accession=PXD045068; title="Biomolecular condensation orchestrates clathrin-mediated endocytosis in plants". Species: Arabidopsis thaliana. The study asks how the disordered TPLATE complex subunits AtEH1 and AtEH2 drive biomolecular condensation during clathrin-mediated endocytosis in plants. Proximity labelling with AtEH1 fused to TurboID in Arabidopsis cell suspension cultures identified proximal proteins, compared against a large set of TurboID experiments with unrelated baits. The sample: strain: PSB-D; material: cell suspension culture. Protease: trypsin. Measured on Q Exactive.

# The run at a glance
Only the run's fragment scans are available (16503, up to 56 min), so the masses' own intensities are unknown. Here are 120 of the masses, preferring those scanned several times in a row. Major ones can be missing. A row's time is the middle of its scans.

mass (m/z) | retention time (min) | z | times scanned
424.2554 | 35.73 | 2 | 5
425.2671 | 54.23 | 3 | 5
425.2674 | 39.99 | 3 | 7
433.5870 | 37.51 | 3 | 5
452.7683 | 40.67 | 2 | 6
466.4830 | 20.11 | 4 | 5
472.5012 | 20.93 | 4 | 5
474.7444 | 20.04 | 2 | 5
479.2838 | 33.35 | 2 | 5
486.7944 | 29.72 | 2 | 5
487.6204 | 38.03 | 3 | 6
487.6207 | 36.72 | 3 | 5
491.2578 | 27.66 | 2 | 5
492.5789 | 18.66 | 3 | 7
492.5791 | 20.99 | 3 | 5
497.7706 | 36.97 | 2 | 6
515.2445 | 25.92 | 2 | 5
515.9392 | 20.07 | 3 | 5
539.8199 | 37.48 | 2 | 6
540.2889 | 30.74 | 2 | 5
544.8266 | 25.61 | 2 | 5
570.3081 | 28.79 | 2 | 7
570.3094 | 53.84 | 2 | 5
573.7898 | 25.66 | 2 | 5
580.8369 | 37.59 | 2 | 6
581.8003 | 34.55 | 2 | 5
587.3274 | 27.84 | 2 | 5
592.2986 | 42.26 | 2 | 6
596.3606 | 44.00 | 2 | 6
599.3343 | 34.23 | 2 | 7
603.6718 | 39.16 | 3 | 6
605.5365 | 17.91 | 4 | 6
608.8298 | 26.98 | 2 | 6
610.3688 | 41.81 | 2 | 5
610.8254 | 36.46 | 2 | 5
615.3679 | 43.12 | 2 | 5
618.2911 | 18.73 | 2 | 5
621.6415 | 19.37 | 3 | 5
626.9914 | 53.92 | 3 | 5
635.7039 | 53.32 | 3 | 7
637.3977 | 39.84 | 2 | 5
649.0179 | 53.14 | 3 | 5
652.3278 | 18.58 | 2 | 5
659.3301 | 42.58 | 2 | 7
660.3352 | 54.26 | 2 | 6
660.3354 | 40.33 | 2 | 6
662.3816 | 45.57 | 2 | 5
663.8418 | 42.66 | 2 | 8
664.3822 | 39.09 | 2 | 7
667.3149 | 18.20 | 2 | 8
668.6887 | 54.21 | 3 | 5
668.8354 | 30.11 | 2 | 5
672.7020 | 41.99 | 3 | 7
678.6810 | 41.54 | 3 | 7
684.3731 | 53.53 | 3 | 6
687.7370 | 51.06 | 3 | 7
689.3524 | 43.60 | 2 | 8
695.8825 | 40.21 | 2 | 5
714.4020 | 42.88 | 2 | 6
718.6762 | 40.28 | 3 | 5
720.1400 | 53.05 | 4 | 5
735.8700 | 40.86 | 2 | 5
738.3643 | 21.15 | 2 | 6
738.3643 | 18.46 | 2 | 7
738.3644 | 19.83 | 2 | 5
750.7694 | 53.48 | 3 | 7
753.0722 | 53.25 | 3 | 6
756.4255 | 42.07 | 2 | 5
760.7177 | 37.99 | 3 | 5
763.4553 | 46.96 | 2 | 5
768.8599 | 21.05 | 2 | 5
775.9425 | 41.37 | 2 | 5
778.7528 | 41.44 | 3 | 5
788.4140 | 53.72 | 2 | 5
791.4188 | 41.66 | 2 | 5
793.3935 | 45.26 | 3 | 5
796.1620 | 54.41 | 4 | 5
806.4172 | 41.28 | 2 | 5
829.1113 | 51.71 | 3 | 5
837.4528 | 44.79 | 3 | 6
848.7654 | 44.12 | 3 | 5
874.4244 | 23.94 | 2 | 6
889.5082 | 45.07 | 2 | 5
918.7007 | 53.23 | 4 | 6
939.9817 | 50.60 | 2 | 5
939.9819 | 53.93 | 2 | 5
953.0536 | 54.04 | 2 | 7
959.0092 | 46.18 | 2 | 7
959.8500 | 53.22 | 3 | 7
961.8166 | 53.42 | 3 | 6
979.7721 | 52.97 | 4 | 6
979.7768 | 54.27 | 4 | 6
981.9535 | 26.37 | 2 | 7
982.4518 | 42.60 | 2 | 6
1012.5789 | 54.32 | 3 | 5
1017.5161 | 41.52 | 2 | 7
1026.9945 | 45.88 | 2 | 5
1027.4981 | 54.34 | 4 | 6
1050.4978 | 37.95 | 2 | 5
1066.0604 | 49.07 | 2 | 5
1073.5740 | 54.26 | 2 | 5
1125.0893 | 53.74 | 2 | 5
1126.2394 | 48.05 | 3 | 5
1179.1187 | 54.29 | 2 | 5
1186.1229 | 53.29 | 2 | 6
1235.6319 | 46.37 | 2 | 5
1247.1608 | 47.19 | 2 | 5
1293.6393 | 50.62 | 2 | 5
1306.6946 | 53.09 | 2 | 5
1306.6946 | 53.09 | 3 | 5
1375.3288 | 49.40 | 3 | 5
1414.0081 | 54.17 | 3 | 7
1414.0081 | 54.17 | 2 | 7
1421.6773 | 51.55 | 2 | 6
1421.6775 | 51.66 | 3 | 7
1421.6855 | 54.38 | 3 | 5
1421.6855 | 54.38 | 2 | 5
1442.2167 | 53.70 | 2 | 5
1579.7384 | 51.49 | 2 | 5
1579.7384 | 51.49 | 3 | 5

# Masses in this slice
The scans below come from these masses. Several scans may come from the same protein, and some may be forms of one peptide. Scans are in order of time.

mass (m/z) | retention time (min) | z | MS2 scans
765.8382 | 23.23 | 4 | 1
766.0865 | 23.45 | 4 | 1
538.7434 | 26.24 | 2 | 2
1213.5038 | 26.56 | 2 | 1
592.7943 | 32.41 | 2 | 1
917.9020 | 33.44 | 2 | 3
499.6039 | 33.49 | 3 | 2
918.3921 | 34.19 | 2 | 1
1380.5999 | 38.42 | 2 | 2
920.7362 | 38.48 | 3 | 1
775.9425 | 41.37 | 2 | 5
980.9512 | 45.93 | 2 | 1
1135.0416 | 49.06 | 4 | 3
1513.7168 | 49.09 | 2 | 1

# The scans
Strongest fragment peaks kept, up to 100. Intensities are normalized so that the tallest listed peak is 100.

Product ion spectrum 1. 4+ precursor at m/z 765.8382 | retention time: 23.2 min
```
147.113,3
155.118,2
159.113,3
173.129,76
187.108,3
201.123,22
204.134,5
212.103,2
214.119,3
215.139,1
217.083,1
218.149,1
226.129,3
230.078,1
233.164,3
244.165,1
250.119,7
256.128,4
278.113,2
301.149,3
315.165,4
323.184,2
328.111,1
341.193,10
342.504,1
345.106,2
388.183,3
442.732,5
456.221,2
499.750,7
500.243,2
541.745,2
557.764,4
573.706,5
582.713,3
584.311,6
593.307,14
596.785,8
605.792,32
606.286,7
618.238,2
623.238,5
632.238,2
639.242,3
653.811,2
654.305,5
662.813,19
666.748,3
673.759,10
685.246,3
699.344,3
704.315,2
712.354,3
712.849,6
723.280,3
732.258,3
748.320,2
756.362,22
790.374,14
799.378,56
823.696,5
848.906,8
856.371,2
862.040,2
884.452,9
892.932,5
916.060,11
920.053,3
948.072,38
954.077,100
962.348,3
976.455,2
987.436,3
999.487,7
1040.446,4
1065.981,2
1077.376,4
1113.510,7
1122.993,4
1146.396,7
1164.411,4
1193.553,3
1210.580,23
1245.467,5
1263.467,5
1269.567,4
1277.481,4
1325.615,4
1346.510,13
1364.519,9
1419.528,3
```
Assigned peaks: y1 147.113; a2 173.129; y2-17 187.108; b2 201.123; y2 204.134; int NP 212.103; int VN 214.119; int TD 217.083; int DN 230.078; int NY-28 250.119; int NY 278.113; int SVN 301.149; b3 315.165; y3-18 323.184; y3 341.193; int SSVN 388.183; y8^2 442.732; y4 456.221; y9^2 499.750; y5 584.311; y11-18^2 596.785; y11^2 605.792; b11^2 639.242; y12-18^2 653.811; y12-17^2 654.305; y12^2 662.813; b12-18^2 673.759; y6 699.344; y13^2 712.354; y13^2 M+1 712.849; b13-18^2 723.280; y15-18^2 790.374; y15^2 799.378; y16^2 848.906; y8 884.452; y25^3 916.060; y26^3 954.077; y10 1113.510; y11-17 1193.553; y11 1210.580; b11 1277.481; b12-18 1346.510; b12 1364.519
Potential peptides: {"TVNYDSHDETDSVSSVNPDNGKDKDHGK": "98%"}
Source protein: Calcium-binding EF hand family protein (At1g21630, A0A178WKM1)

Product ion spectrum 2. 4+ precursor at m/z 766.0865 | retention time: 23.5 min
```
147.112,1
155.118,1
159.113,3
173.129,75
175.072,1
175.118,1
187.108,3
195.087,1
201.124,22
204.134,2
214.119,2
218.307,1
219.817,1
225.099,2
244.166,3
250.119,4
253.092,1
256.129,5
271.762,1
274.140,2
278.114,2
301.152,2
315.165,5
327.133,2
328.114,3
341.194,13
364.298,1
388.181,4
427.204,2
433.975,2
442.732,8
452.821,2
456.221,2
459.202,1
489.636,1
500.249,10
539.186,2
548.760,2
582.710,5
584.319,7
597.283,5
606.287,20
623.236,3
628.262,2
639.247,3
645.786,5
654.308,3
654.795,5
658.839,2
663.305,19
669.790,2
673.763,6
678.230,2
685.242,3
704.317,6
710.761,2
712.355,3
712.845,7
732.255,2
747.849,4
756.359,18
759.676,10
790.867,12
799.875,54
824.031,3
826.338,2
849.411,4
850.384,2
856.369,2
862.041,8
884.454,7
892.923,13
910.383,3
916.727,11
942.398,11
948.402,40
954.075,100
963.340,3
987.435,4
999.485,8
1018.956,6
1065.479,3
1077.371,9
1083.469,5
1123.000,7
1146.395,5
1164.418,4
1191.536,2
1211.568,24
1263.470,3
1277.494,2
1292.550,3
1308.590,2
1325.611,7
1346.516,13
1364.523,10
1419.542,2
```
Relative to scan 1, this peptide measures about 0.99 Da heavier. Shared peaks include scan 1's b12, y1, y2, y3, y4, y5, y8 and y8^2. Shifted by that mass, divided by the ion's charge: scan 1's y9^2 to 500.249, y11 to 1211.568, y11^2 to 606.287, y12^2 to 663.305, y13^2 to 712.845.
Assigned peaks: y1 147.112; a2 173.129; int SS 175.072; y2-17 187.108; int HG 195.087; b2 201.124; y2 204.134; int VN 214.119; int SH 225.099; int NY-28 250.119; int HD 253.092; int SVS-18 256.129; int SVS 274.140; int NY 278.114; int SVN 301.152; b3 315.165; int NPD 327.133; int PDN[Deamidated] 328.114; y3 341.194; int SSVN 388.181; y8^2 442.732; y4 456.221; y9^2 500.249; y10-18^2 548.760; y5 584.319; y11-18^2 597.283; y11^2 606.287; int PDN[Deamidated]GKD 628.262; b11^2 639.247; y12-18^2 654.308; y12-17^2 654.795; y12^2 663.305; b12-18^2 673.763; y13^2 712.845; y14-17^2 747.849; y14^2 756.359; y15-18^2 790.867; y15^2 799.875; y16^2 849.411; y24^3 862.041; y8 884.454; y17^2 892.923; y27^3 987.435; y9 999.485; y20^2 1065.479; y21^2 1123.000; y22^2 1191.536; y11 1211.568; b11 1277.494; y24^2 1292.550; y12-17 1308.590; y12 1325.611; b12-18 1346.516; b12 1364.523
Potential peptides: {"TVNYDSHDETDSVSSVNPDN[Deamidated]GKDKDHGK": "99%"}
Source protein: Calcium-binding EF hand family protein (At1g21630, A0A178WKM1)

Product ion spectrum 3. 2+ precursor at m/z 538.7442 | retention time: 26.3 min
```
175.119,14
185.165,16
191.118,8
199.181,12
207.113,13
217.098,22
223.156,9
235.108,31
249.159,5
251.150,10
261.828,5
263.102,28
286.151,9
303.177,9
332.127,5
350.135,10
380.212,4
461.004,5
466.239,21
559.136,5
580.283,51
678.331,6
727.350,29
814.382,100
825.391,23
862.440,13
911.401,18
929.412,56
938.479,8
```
Assigned peaks: y1 175.119; a2 235.108; b2 263.102; y2-17 286.151; y2 303.177; b3-18 332.127; b3 350.135; y3 466.239; y4 580.283; y5 727.350; y6 814.382; y7-18 911.401; y7 929.412
Potential peptides: {"FDSFNYQR": "99%"}
Source protein: Calcium-binding EF hand family protein (At1g21630, A0A178WKM1)

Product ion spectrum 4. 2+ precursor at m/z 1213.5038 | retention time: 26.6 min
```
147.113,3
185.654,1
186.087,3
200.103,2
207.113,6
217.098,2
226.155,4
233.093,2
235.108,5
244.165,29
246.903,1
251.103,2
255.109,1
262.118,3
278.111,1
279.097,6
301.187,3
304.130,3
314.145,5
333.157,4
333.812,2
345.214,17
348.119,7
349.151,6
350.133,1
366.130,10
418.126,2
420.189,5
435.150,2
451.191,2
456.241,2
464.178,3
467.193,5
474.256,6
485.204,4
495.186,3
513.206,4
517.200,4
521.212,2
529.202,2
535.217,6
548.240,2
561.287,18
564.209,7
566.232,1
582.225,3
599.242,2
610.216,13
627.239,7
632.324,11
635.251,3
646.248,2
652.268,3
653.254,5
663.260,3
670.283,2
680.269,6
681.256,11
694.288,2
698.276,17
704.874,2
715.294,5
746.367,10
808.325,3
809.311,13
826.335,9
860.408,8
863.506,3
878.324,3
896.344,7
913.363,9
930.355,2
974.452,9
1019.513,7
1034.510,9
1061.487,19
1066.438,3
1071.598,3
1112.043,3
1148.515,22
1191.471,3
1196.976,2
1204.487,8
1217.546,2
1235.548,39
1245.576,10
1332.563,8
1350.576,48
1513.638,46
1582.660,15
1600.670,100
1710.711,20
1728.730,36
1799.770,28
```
Assigned peaks: y1 147.113; int NA 186.087; int AQ 200.103; int SF-28 207.113; int SF-18 217.098; y2-18 226.155; int SF 235.108; y2 244.165; a2 251.103; int FN 262.118; b2 279.097; int NAQ 314.145; int FNA 333.157; y3 345.214; b3-18 348.119; int SFN 349.151; int DSF 350.133; b3 366.130; int SFNA 420.189; y4-18 456.241; int DSFN 464.178; y4 474.256; b4-18 495.186; y5 561.287; a5 599.242; b5-17 610.216; b5 627.239; y6 632.324; a6 670.283; b6-18 680.269; b6-17 681.256; b6 698.276; y7 746.367; b7-18 808.325; b7-17 809.311; b7 826.335; y8 860.408; b8-17 896.344; b8 913.363; y9 974.452; y10 1061.487; y11 1148.515; prec-18^2 1204.487; y12-18 1217.546; y12 1235.548; y13-18 1332.563; y13 1350.576; y14 1513.638; y15-18 1582.660; y15 1600.670; y16-18 1710.711; y16 1728.730; y17 1799.770
Potential peptides: {"YDSFNAQSYDSSSNNNASETPK": "99%"}
Source protein: Calcium-binding EF hand family protein (At1g21630, A0A178WKM1)

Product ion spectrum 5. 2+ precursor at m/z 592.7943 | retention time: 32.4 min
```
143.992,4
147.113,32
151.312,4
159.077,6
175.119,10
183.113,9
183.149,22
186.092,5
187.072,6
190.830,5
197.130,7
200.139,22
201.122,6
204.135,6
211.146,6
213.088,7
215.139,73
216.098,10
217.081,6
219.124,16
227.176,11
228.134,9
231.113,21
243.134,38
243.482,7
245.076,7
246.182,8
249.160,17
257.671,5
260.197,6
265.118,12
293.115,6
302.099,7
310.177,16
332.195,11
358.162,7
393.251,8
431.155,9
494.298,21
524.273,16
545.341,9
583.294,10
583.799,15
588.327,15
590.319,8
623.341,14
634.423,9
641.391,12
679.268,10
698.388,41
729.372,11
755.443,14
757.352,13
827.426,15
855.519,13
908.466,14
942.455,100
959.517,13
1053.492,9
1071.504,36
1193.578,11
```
Assigned peaks: y1 147.113; int EG-28 159.077; int EG 187.072; a2 215.139; int ED-28 217.081; b2 243.134; int ED 245.076; y2 246.182; int DEG 302.099; b3 358.162; y3 393.251; y4 494.298; y6 698.388; y7 827.426; y8 942.455; y9-18 1053.492; y9 1071.504
Potential peptides: {"LEDEGFTFVK": "99%"}
Source protein: Calcium-binding EF hand family protein (At1g21630, A0A178WKM1)

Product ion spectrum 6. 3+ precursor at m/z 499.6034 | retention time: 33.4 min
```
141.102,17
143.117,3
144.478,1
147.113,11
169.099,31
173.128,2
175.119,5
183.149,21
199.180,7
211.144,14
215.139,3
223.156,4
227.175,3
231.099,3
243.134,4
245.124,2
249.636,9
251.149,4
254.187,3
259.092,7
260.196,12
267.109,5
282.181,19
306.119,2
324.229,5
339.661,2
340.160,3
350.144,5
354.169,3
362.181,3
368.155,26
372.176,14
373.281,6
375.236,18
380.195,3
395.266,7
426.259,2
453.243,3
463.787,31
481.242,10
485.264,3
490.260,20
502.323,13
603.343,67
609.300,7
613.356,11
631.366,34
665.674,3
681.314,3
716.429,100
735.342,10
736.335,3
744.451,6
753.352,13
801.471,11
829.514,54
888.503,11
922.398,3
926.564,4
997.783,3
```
Assigned peaks: y1 147.113; b2 231.099; y2 260.196; b6-18^2 339.661; a3 340.160; b3-18 350.144; int EHI-18 362.181; b3 368.155; int LEE 372.176; y3 373.281; int EHI 380.195; a4 453.243; b4 481.242; int LEEL 485.264; y4 502.323; b5 609.300; y5-18 613.356; y5 631.366; b7-18 735.342; y6 744.451; b7 753.352; y7 801.471; y8 888.503
Potential peptides: {"TEHIQSGLEELIK": "99%"}
Source protein: Calcium-binding EF hand family protein (At1g21630, A0A178WKM1)

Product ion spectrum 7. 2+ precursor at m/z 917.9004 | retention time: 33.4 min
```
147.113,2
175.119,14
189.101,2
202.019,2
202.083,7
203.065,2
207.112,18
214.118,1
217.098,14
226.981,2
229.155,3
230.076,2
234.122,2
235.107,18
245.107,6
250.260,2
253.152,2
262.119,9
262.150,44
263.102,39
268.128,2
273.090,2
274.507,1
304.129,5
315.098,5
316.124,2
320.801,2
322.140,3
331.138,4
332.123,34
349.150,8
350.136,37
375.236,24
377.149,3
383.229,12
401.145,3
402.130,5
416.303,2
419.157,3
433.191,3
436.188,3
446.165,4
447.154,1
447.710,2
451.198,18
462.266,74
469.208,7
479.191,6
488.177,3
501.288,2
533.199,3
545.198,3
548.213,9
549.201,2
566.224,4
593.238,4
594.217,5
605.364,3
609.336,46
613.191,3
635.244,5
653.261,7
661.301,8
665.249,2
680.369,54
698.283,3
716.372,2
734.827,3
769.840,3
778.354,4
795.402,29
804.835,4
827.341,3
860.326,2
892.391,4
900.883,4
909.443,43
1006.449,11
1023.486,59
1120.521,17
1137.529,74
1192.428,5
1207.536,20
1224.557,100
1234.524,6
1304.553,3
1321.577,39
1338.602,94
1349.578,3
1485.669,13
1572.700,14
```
Assigned peaks: y1 175.119; int NS 202.083; int DS 203.065; int ND 230.076; int FN-28 234.122; a2 235.107; int FN 262.119; y2 262.150; b2 263.102; int NSN 316.124; a3 322.140; int SFN-18 331.138; b3-18 332.123; int SFN 349.150; b3 350.136; y3 375.236; y4 462.266; b4-18 479.191; b5-18 593.238; b5-17 594.217; y5 609.336; y6 680.369; b6 698.283; y13-17^2 734.827; y7 795.402; y8 909.443; y9-17 1006.449; y9 1023.486; y10 1137.529; y11-17 1207.536; y11 1224.557; y12-17 1321.577; y12 1338.602; y13 1485.669; y14 1572.700
Potential peptides: {"FDSFNSNNNDAFSLSR": "99%"}
Source protein: Calcium-binding EF hand family protein (At1g21630, A0A178WKM1)

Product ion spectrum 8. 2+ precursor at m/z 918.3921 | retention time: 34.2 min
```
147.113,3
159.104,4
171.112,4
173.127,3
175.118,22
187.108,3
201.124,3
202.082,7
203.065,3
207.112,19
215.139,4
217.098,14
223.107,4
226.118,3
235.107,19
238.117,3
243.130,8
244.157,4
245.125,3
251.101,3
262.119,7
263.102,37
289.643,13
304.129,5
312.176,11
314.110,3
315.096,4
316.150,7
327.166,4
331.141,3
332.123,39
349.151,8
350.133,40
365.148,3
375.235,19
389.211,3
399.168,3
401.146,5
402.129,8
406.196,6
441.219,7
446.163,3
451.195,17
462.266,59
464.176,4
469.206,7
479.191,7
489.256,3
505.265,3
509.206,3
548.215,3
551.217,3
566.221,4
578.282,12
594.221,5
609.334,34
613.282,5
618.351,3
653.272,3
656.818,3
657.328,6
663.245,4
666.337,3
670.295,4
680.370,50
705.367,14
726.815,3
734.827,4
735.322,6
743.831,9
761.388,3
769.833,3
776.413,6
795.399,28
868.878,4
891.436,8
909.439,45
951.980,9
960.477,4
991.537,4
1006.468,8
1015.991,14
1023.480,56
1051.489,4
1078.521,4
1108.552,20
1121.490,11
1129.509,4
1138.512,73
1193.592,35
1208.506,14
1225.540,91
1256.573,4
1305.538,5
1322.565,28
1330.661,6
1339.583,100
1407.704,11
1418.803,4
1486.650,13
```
Relative to scan 7, the neutral mass is about 0.98 Da heavier. The peaks in common include that scan's y1, y3, y4, y5, y6, y7, y8 and y9. Moved by the same mass: scan 7's y10 to 1138.512, y11 to 1225.540, y12 to 1339.583, y13 to 1486.650.
Assigned peaks: int SL-28 173.127; y1 175.118; int SL 201.124; int NS 202.082; int DS 203.065; a2 235.107; y2-17 245.125; int FN 262.119; b2 263.102; int SFN-18 331.141; b3-18 332.123; int SFN 349.151; b3 350.133; y3 375.235; y4 462.266; int DSFN 464.176; b4-18 479.191; b5-17 594.221; y5 609.334; y12^2 670.295; y6 680.370; y13-18^2 734.827; y13-17^2 735.322; y13^2 743.831; y7 795.399; y8-18 891.436; y8 909.439; y9 1023.480; y10-17 1121.490; y10 1138.512; y11-17 1208.506; y11 1225.540; y12-17 1322.565; y12 1339.583; y13 1486.650
Potential peptides: {"FDSFNSN[Deamidated]NNDAFSLSR": "98%"}
Source protein: Calcium-binding EF hand family protein (At1g21630, A0A178WKM1)

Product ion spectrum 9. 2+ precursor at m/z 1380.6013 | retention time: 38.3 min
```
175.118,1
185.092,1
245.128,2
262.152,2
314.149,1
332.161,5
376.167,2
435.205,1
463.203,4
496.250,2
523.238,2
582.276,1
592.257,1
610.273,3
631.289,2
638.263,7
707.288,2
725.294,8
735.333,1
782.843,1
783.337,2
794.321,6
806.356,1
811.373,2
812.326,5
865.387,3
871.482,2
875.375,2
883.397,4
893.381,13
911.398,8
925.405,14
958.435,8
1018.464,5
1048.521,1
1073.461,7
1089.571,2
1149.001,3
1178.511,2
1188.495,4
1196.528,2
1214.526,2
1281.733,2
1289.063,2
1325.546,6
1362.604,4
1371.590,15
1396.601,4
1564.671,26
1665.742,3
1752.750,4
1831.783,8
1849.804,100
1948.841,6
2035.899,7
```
Assigned peaks: y1 175.118; b2 185.092; y2-17 245.128; y2 262.152; b3-18 314.149; b3 332.161; int PFM 376.167; a4 435.205; b4 463.203; y4 496.250; int PFMF 523.238; a5 582.276; b5-18 592.257; b5 610.273; int PFMFD 638.263; b6-18 707.288; b6 725.294; y14^2 782.843; b7-18 794.321; y7 811.373; b7 812.326; a8 883.397; b8-18 893.381; b8 911.398; y17^2 925.405; y8 958.435; y19^2 1018.464; y9 1073.461; b11-18 1178.511; y10 1188.495; b11 1196.528; y11 1325.546; prec-18^2 1371.590; y12 1396.601; y14 1564.671; y15 1665.742; y16 1752.750; y17-18 1831.783; y17 1849.804; y19 2035.899
Potential peptides: {"SPFMFDSVPSTPAAHDDFSNNSFSR": "99%"}
Source protein: Calcium-binding EF hand family protein (At1g21630, A0A178WKM1)

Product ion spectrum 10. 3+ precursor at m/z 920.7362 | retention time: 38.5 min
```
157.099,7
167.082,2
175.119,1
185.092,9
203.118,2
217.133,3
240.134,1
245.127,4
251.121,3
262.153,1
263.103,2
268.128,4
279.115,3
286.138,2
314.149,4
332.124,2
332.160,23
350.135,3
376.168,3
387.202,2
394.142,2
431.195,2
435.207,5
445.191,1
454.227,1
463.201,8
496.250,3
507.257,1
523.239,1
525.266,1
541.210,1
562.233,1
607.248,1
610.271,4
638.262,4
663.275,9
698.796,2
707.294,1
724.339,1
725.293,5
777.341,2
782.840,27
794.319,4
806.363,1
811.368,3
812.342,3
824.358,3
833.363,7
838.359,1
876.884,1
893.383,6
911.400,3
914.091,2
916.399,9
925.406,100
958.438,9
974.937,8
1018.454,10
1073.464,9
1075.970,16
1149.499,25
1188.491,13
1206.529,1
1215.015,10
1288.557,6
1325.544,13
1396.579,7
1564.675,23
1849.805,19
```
The same neutral mass as scan 9, at another charge and at about the same time. The peaks in common include scan 9's y10, y11, y12, y14, y14^2, y17, y17^2 and y19^2.
Assigned peaks: a2 157.099; b2-18 167.082; y1 175.119; b2 185.092; int PAA 240.134; y2-17 245.127; int FM-28 251.121; y2 262.153; int FD 263.103; int PST-18 268.128; int FM 279.115; int PST 286.138; b3-18 314.149; int FDS-18 332.124; b3 332.160; int FDS 350.135; int PFM 376.168; int MFD 394.142; a4 435.207; b4-18 445.191; int PSTPA 454.227; b4 463.201; y4 496.250; int PFMF 523.239; int PSTPAA 525.266; int FMFD 541.210; int PAAHDD 607.248; b5 610.271; int PFMFD 638.262; y11^2 663.275; y12^2 698.796; b6-18 707.294; y6 724.339; b6 725.293; y14^2 782.840; b7-18 794.319; y7 811.368; y15-18^2 824.358; y15^2 833.363; y16^2 876.884; b8-18 893.383; b8 911.400; y17-18^2 916.399; y17^2 925.406; y8 958.438; y18^2 974.937; y19^2 1018.454; y9 1073.464; b20^2 1075.970; y21^2 1149.499; y10 1188.491; y22-17^2 1206.529; y22^2 1215.015; y23^2 1288.557; y11 1325.544; y12 1396.579; y14 1564.675; y17 1849.805
Potential peptides: {"SPFMFDSVPSTPAAHDDFSNNSFSR": "99%"}
Source protein: Calcium-binding EF hand family protein (At1g21630, A0A178WKM1)

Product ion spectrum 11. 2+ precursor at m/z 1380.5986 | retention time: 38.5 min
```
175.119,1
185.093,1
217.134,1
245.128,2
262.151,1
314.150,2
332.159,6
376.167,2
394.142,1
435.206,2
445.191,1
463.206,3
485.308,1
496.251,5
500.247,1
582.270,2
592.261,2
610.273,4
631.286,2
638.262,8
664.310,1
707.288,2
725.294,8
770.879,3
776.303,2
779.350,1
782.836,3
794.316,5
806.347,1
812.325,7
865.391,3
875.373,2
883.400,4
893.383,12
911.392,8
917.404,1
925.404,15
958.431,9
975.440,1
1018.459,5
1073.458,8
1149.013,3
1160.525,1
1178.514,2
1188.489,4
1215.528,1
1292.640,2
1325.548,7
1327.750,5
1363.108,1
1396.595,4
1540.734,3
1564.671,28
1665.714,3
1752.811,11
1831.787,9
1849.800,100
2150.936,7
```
Same neutral mass as scan 10, in a different charge state and at about the same time. Recurring here: that scan's y10, y11, y12, y14, y14^2, y17, y17^2 and y19^2.
Assigned peaks: y1 175.119; b2 185.093; y2-17 245.128; y2 262.151; b3-18 314.150; b3 332.159; int PFM 376.167; int MFD 394.142; a4 435.206; b4-18 445.191; b4 463.206; y4 496.251; a5 582.270; b5-18 592.261; b5 610.273; int PFMFD 638.262; b6-18 707.288; b6 725.294; y14^2 782.836; b7-18 794.316; b7 812.325; a8 883.400; b8-18 893.383; b8 911.392; y17^2 925.404; y8 958.431; y19^2 1018.459; y9 1073.458; b11-18 1178.514; y10 1188.489; y11 1325.548; y12 1396.595; y14 1564.671; y15 1665.714; y17-18 1831.787; y17 1849.800; b20 2150.936
Potential peptides: {"SPFMFDSVPSTPAAHDDFSNNSFSR": "99%"}
Source protein: Calcium-binding EF hand family protein (At1g21630, A0A178WKM1)

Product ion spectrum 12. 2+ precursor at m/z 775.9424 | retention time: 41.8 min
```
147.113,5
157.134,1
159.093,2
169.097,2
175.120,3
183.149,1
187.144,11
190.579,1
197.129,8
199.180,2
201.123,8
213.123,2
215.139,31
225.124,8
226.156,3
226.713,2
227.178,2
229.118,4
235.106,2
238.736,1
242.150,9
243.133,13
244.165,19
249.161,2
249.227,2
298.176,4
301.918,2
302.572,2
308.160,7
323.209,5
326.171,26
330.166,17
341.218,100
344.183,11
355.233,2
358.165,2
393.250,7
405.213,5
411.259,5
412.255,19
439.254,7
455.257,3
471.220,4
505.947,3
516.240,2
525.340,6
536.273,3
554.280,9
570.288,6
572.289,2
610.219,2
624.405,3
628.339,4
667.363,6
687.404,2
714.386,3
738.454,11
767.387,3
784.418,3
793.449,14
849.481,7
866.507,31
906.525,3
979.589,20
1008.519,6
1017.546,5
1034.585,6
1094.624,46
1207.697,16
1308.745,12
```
Assigned peaks: y1 147.113; int AP 169.097; int LD-28 201.123; a2 215.139; b2-18 225.124; y2-18 226.156; int LD 229.118; int IQ 242.150; b2 243.133; y2 244.165; y3-18 323.209; b3-18 326.171; int TLD 330.166; y3 341.218; b3 344.183; y4 412.255; b4-18 439.254; int IQNV 455.257; int DIQN 471.220; y5 525.340; b5-18 554.280; b5 572.289; y6 624.405; b6-18 667.363; y7 738.454; y8-17 849.481; y8 866.507; y9 979.589; b9-18 1008.519; y10 1094.624; y11 1207.697; y12 1308.745
Potential peptides: {"ELTLDIQNVIAPPK": "99%"}
Source protein: Calcium-binding EF hand family protein (At1g21630, A0A178WKM1)

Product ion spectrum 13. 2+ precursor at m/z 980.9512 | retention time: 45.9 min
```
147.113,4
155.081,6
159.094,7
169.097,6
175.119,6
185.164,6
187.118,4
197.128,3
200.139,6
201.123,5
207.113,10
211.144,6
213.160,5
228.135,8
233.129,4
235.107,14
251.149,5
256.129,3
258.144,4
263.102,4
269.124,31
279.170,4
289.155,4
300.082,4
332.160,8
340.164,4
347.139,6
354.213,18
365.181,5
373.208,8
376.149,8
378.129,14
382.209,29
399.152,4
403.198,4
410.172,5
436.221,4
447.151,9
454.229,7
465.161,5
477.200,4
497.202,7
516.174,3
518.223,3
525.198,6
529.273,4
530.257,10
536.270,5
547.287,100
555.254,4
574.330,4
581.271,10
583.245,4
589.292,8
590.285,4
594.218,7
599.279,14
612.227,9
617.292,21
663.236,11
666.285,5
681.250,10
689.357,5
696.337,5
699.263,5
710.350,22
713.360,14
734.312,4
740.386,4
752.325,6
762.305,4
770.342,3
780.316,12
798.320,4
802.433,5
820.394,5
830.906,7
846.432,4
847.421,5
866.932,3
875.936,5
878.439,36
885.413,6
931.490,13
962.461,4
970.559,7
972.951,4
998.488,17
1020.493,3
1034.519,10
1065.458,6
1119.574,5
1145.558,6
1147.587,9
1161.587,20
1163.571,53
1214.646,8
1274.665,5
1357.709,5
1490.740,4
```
Assigned peaks: a2 207.113; b2 235.107; int PGN 269.124; y2 279.170; int PAY 332.160; int FDD 378.129; int PGNL 382.209; int FFD 410.172; int PSTPA 454.229; int FDDS 465.161; b4 497.202; int FFDD 525.198; y5-17 530.257; y5 547.287; b5-18 594.218; b5 612.227; int PSTPAY 617.292; b6-18 681.250; b6 699.263; y6 710.350; b7-18 780.316; y8 878.439; y9-17 962.461; b10-18 1065.458; y11-18 1145.558; y11 1163.571
Potential peptides: {"SFFDDSVPSTPAYPGNLF": "99%"}
Source protein: Calcium-binding EF hand family protein (At1g21630, A0A178WKM1)

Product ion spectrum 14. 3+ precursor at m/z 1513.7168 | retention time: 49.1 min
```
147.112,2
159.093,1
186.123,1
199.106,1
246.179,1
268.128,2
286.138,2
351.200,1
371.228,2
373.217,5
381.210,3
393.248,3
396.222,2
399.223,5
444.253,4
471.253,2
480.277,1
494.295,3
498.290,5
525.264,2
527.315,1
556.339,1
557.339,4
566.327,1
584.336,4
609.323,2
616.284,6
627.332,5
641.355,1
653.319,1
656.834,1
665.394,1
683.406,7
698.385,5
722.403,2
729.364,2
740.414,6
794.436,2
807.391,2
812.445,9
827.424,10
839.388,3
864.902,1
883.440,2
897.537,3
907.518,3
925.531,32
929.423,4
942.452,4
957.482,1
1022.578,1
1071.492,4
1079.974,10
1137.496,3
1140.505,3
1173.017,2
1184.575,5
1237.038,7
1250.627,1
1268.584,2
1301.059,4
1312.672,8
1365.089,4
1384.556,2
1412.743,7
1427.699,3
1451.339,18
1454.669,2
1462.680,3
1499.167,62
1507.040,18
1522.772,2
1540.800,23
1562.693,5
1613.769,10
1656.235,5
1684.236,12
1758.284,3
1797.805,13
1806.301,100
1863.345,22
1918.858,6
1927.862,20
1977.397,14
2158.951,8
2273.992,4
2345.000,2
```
Assigned peaks: y1 147.112; W immonium 159.093; b2 186.123; int PT 199.106; y2 246.179; int PTS-18 268.128; int PTS 286.138; int KLE 371.228; y3 393.248; int QPGI 396.222; int PTSL 399.223; b5 471.253; y4 494.295; int PTSLV 498.290; int PGIQE 525.264; a6 556.339; a6 M+1 557.339; b6-18 566.327; b6 584.336; int PFGWQ 616.284; int PTSLVE 627.332; y5 641.355; y11^2 656.834; b7-18 665.394; b7 683.406; y6 698.385; b8-18 794.436; y13^2 807.391; b8 812.445; y7 827.424; y14^2 864.902; a9 897.537; b9-18 907.518; b9 925.531; y15^2 929.423; y8 942.452; b10 1022.578; y9 1071.492; y17^2 1079.974; y18^2 1137.496; y19^2 1173.017; y10 1184.575; y21^2 1237.038; y11 1312.672; b13 1412.743; y12 1427.699; y38^3 1451.339; b27^2 1462.680; y26^2 1499.167; prec-18^3 1507.040; b14 1540.800; y13 1613.769; y28^2 1656.235; y30^2 1758.284; y31-18^2 1797.805; y32^2 1863.345; y33-18^2 1918.858; y33^2 1927.862; y34^2 1977.397; y17 2158.951; y18 2273.992; y19 2345.000
Potential peptides: {"GKPTSLVELPFGWQPGIQEGAADWDEDWDKLEDEGFTFVK as its M+2 isotope": "99%"}
Source protein: Calcium-binding EF hand family protein (At1g21630, A0A178WKM1)

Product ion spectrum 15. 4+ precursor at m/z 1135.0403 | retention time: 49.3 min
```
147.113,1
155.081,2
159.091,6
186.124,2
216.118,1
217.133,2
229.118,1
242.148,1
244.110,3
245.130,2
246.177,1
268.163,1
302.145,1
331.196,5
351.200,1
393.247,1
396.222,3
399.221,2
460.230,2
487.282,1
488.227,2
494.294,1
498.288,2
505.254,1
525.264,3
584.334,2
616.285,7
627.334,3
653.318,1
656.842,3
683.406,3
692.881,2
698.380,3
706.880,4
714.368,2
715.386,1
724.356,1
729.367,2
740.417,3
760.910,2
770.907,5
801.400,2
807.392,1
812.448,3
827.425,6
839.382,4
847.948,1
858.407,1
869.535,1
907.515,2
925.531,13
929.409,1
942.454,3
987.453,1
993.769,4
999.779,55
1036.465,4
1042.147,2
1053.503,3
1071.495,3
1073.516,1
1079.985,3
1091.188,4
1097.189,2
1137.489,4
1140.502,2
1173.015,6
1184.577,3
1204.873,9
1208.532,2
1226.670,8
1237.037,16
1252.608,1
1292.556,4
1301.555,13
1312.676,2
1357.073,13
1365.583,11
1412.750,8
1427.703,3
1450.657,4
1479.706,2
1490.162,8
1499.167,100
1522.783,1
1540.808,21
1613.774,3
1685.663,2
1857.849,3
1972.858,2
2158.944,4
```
Compared with scan 5, this peptide measures about 3352.56 Da heavier. Recurring here: that scan's y1, y2, y3, y4, y6, y7, y8 and y9.
Assigned peaks: y1 147.113; int PG 155.081; W immonium 159.091; b2 186.124; int VE 229.118; int IQ 242.148; y2 246.177; int PGI 268.163; y3 393.247; int QPGI 396.222; int PTSL 399.221; int PFGW 488.227; y4 494.294; int PTSLV 498.288; int PGIQE 525.264; b6 584.334; int PFGWQ 616.285; int PTSLVE 627.334; y11^2 656.842; b7 683.406; y6 698.380; b13^2 706.880; b14^2 770.907; y13^2 807.392; b8 812.448; y7 827.425; b16^2 847.948; b9-18 907.515; b9 925.531; y8 942.454; y26^3 999.779; y9 1071.495; y17^2 1079.985; y18^2 1137.489; y19^2 1173.015; y10 1184.577; y31^3 1204.873; y20^2 1208.532; b12 1226.670; y21^2 1237.037; y22-18^2 1292.556; y22^2 1301.555; y11 1312.676; y23-17^2 1357.073; y23^2 1365.583; b13 1412.750; y12 1427.703; y25^2 1450.657; y26-18^2 1490.162; y26^2 1499.167; b14-18 1522.783; b14 1540.808; y13 1613.774; y15 1857.849; y16 1972.858; y17 2158.944
Potential peptides: {"GKPTSLVELPFGWQPGIQEGAADWDEDWDKLEDEGFTFVK": "99%"}
Source protein: Calcium-binding EF hand family protein (At1g21630, A0A178WKM1)

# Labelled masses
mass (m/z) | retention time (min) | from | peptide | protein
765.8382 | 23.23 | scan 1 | TVNYDSHDETDSVSSVNPDNGKDKDHGK | Calcium-binding EF hand family protein (A0A178WKM1)
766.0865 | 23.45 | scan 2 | TVNYDSHDETDSVSSVNPDN[Deamidated]GKDKDHGK | Calcium-binding EF hand family protein (A0A178WKM1)
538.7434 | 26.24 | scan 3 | FDSFNYQR | Calcium-binding EF hand family protein (A0A178WKM1)
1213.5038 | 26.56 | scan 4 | YDSFNAQSYDSSSNNNASETPK | Calcium-binding EF hand family protein (A0A178WKM1)
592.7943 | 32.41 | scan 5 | LEDEGFTFVK | Calcium-binding EF hand family protein (A0A178WKM1)
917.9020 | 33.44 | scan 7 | FDSFNSNNNDAFSLSR | Calcium-binding EF hand family protein (A0A178WKM1)
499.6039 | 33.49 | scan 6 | TEHIQSGLEELIK | Calcium-binding EF hand family protein (A0A178WKM1)
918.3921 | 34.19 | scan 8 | FDSFNSN[Deamidated]NNDAFSLSR | Calcium-binding EF hand family protein (A0A178WKM1)
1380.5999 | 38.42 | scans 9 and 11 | SPFMFDSVPSTPAAHDDFSNNSFSR | Calcium-binding EF hand family protein (A0A178WKM1)
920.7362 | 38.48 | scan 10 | SPFMFDSVPSTPAAHDDFSNNSFSR | Calcium-binding EF hand family protein (A0A178WKM1)
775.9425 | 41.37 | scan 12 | ELTLDIQNVIAPPK | Calcium-binding EF hand family protein (A0A178WKM1)
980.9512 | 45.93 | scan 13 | SFFDDSVPSTPAYPGNLF | Calcium-binding EF hand family protein (A0A178WKM1)
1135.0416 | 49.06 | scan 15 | GKPTSLVELPFGWQPGIQEGAADWDEDWDKLEDEGFTFVK | Calcium-binding EF hand family protein (A0A178WKM1)
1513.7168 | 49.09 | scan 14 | GKPTSLVELPFGWQPGIQEGAADWDEDWDKLEDEGFTFVK as its M+2 isotope | Calcium-binding EF hand family protein (A0A178WKM1)

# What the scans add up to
- Scans 1, 2, 3, 4, 5, 6, 7, 8, 9, 10, 11, 12, 13, 14 and 15: 10 peptides of Calcium-binding EF hand family protein (At1g21630, A0A178WKM1). These scans cover residues 716-728, 741-794, 891-918, 997-1014, 1078-1118 and 1135-1164 of its 1218 residues.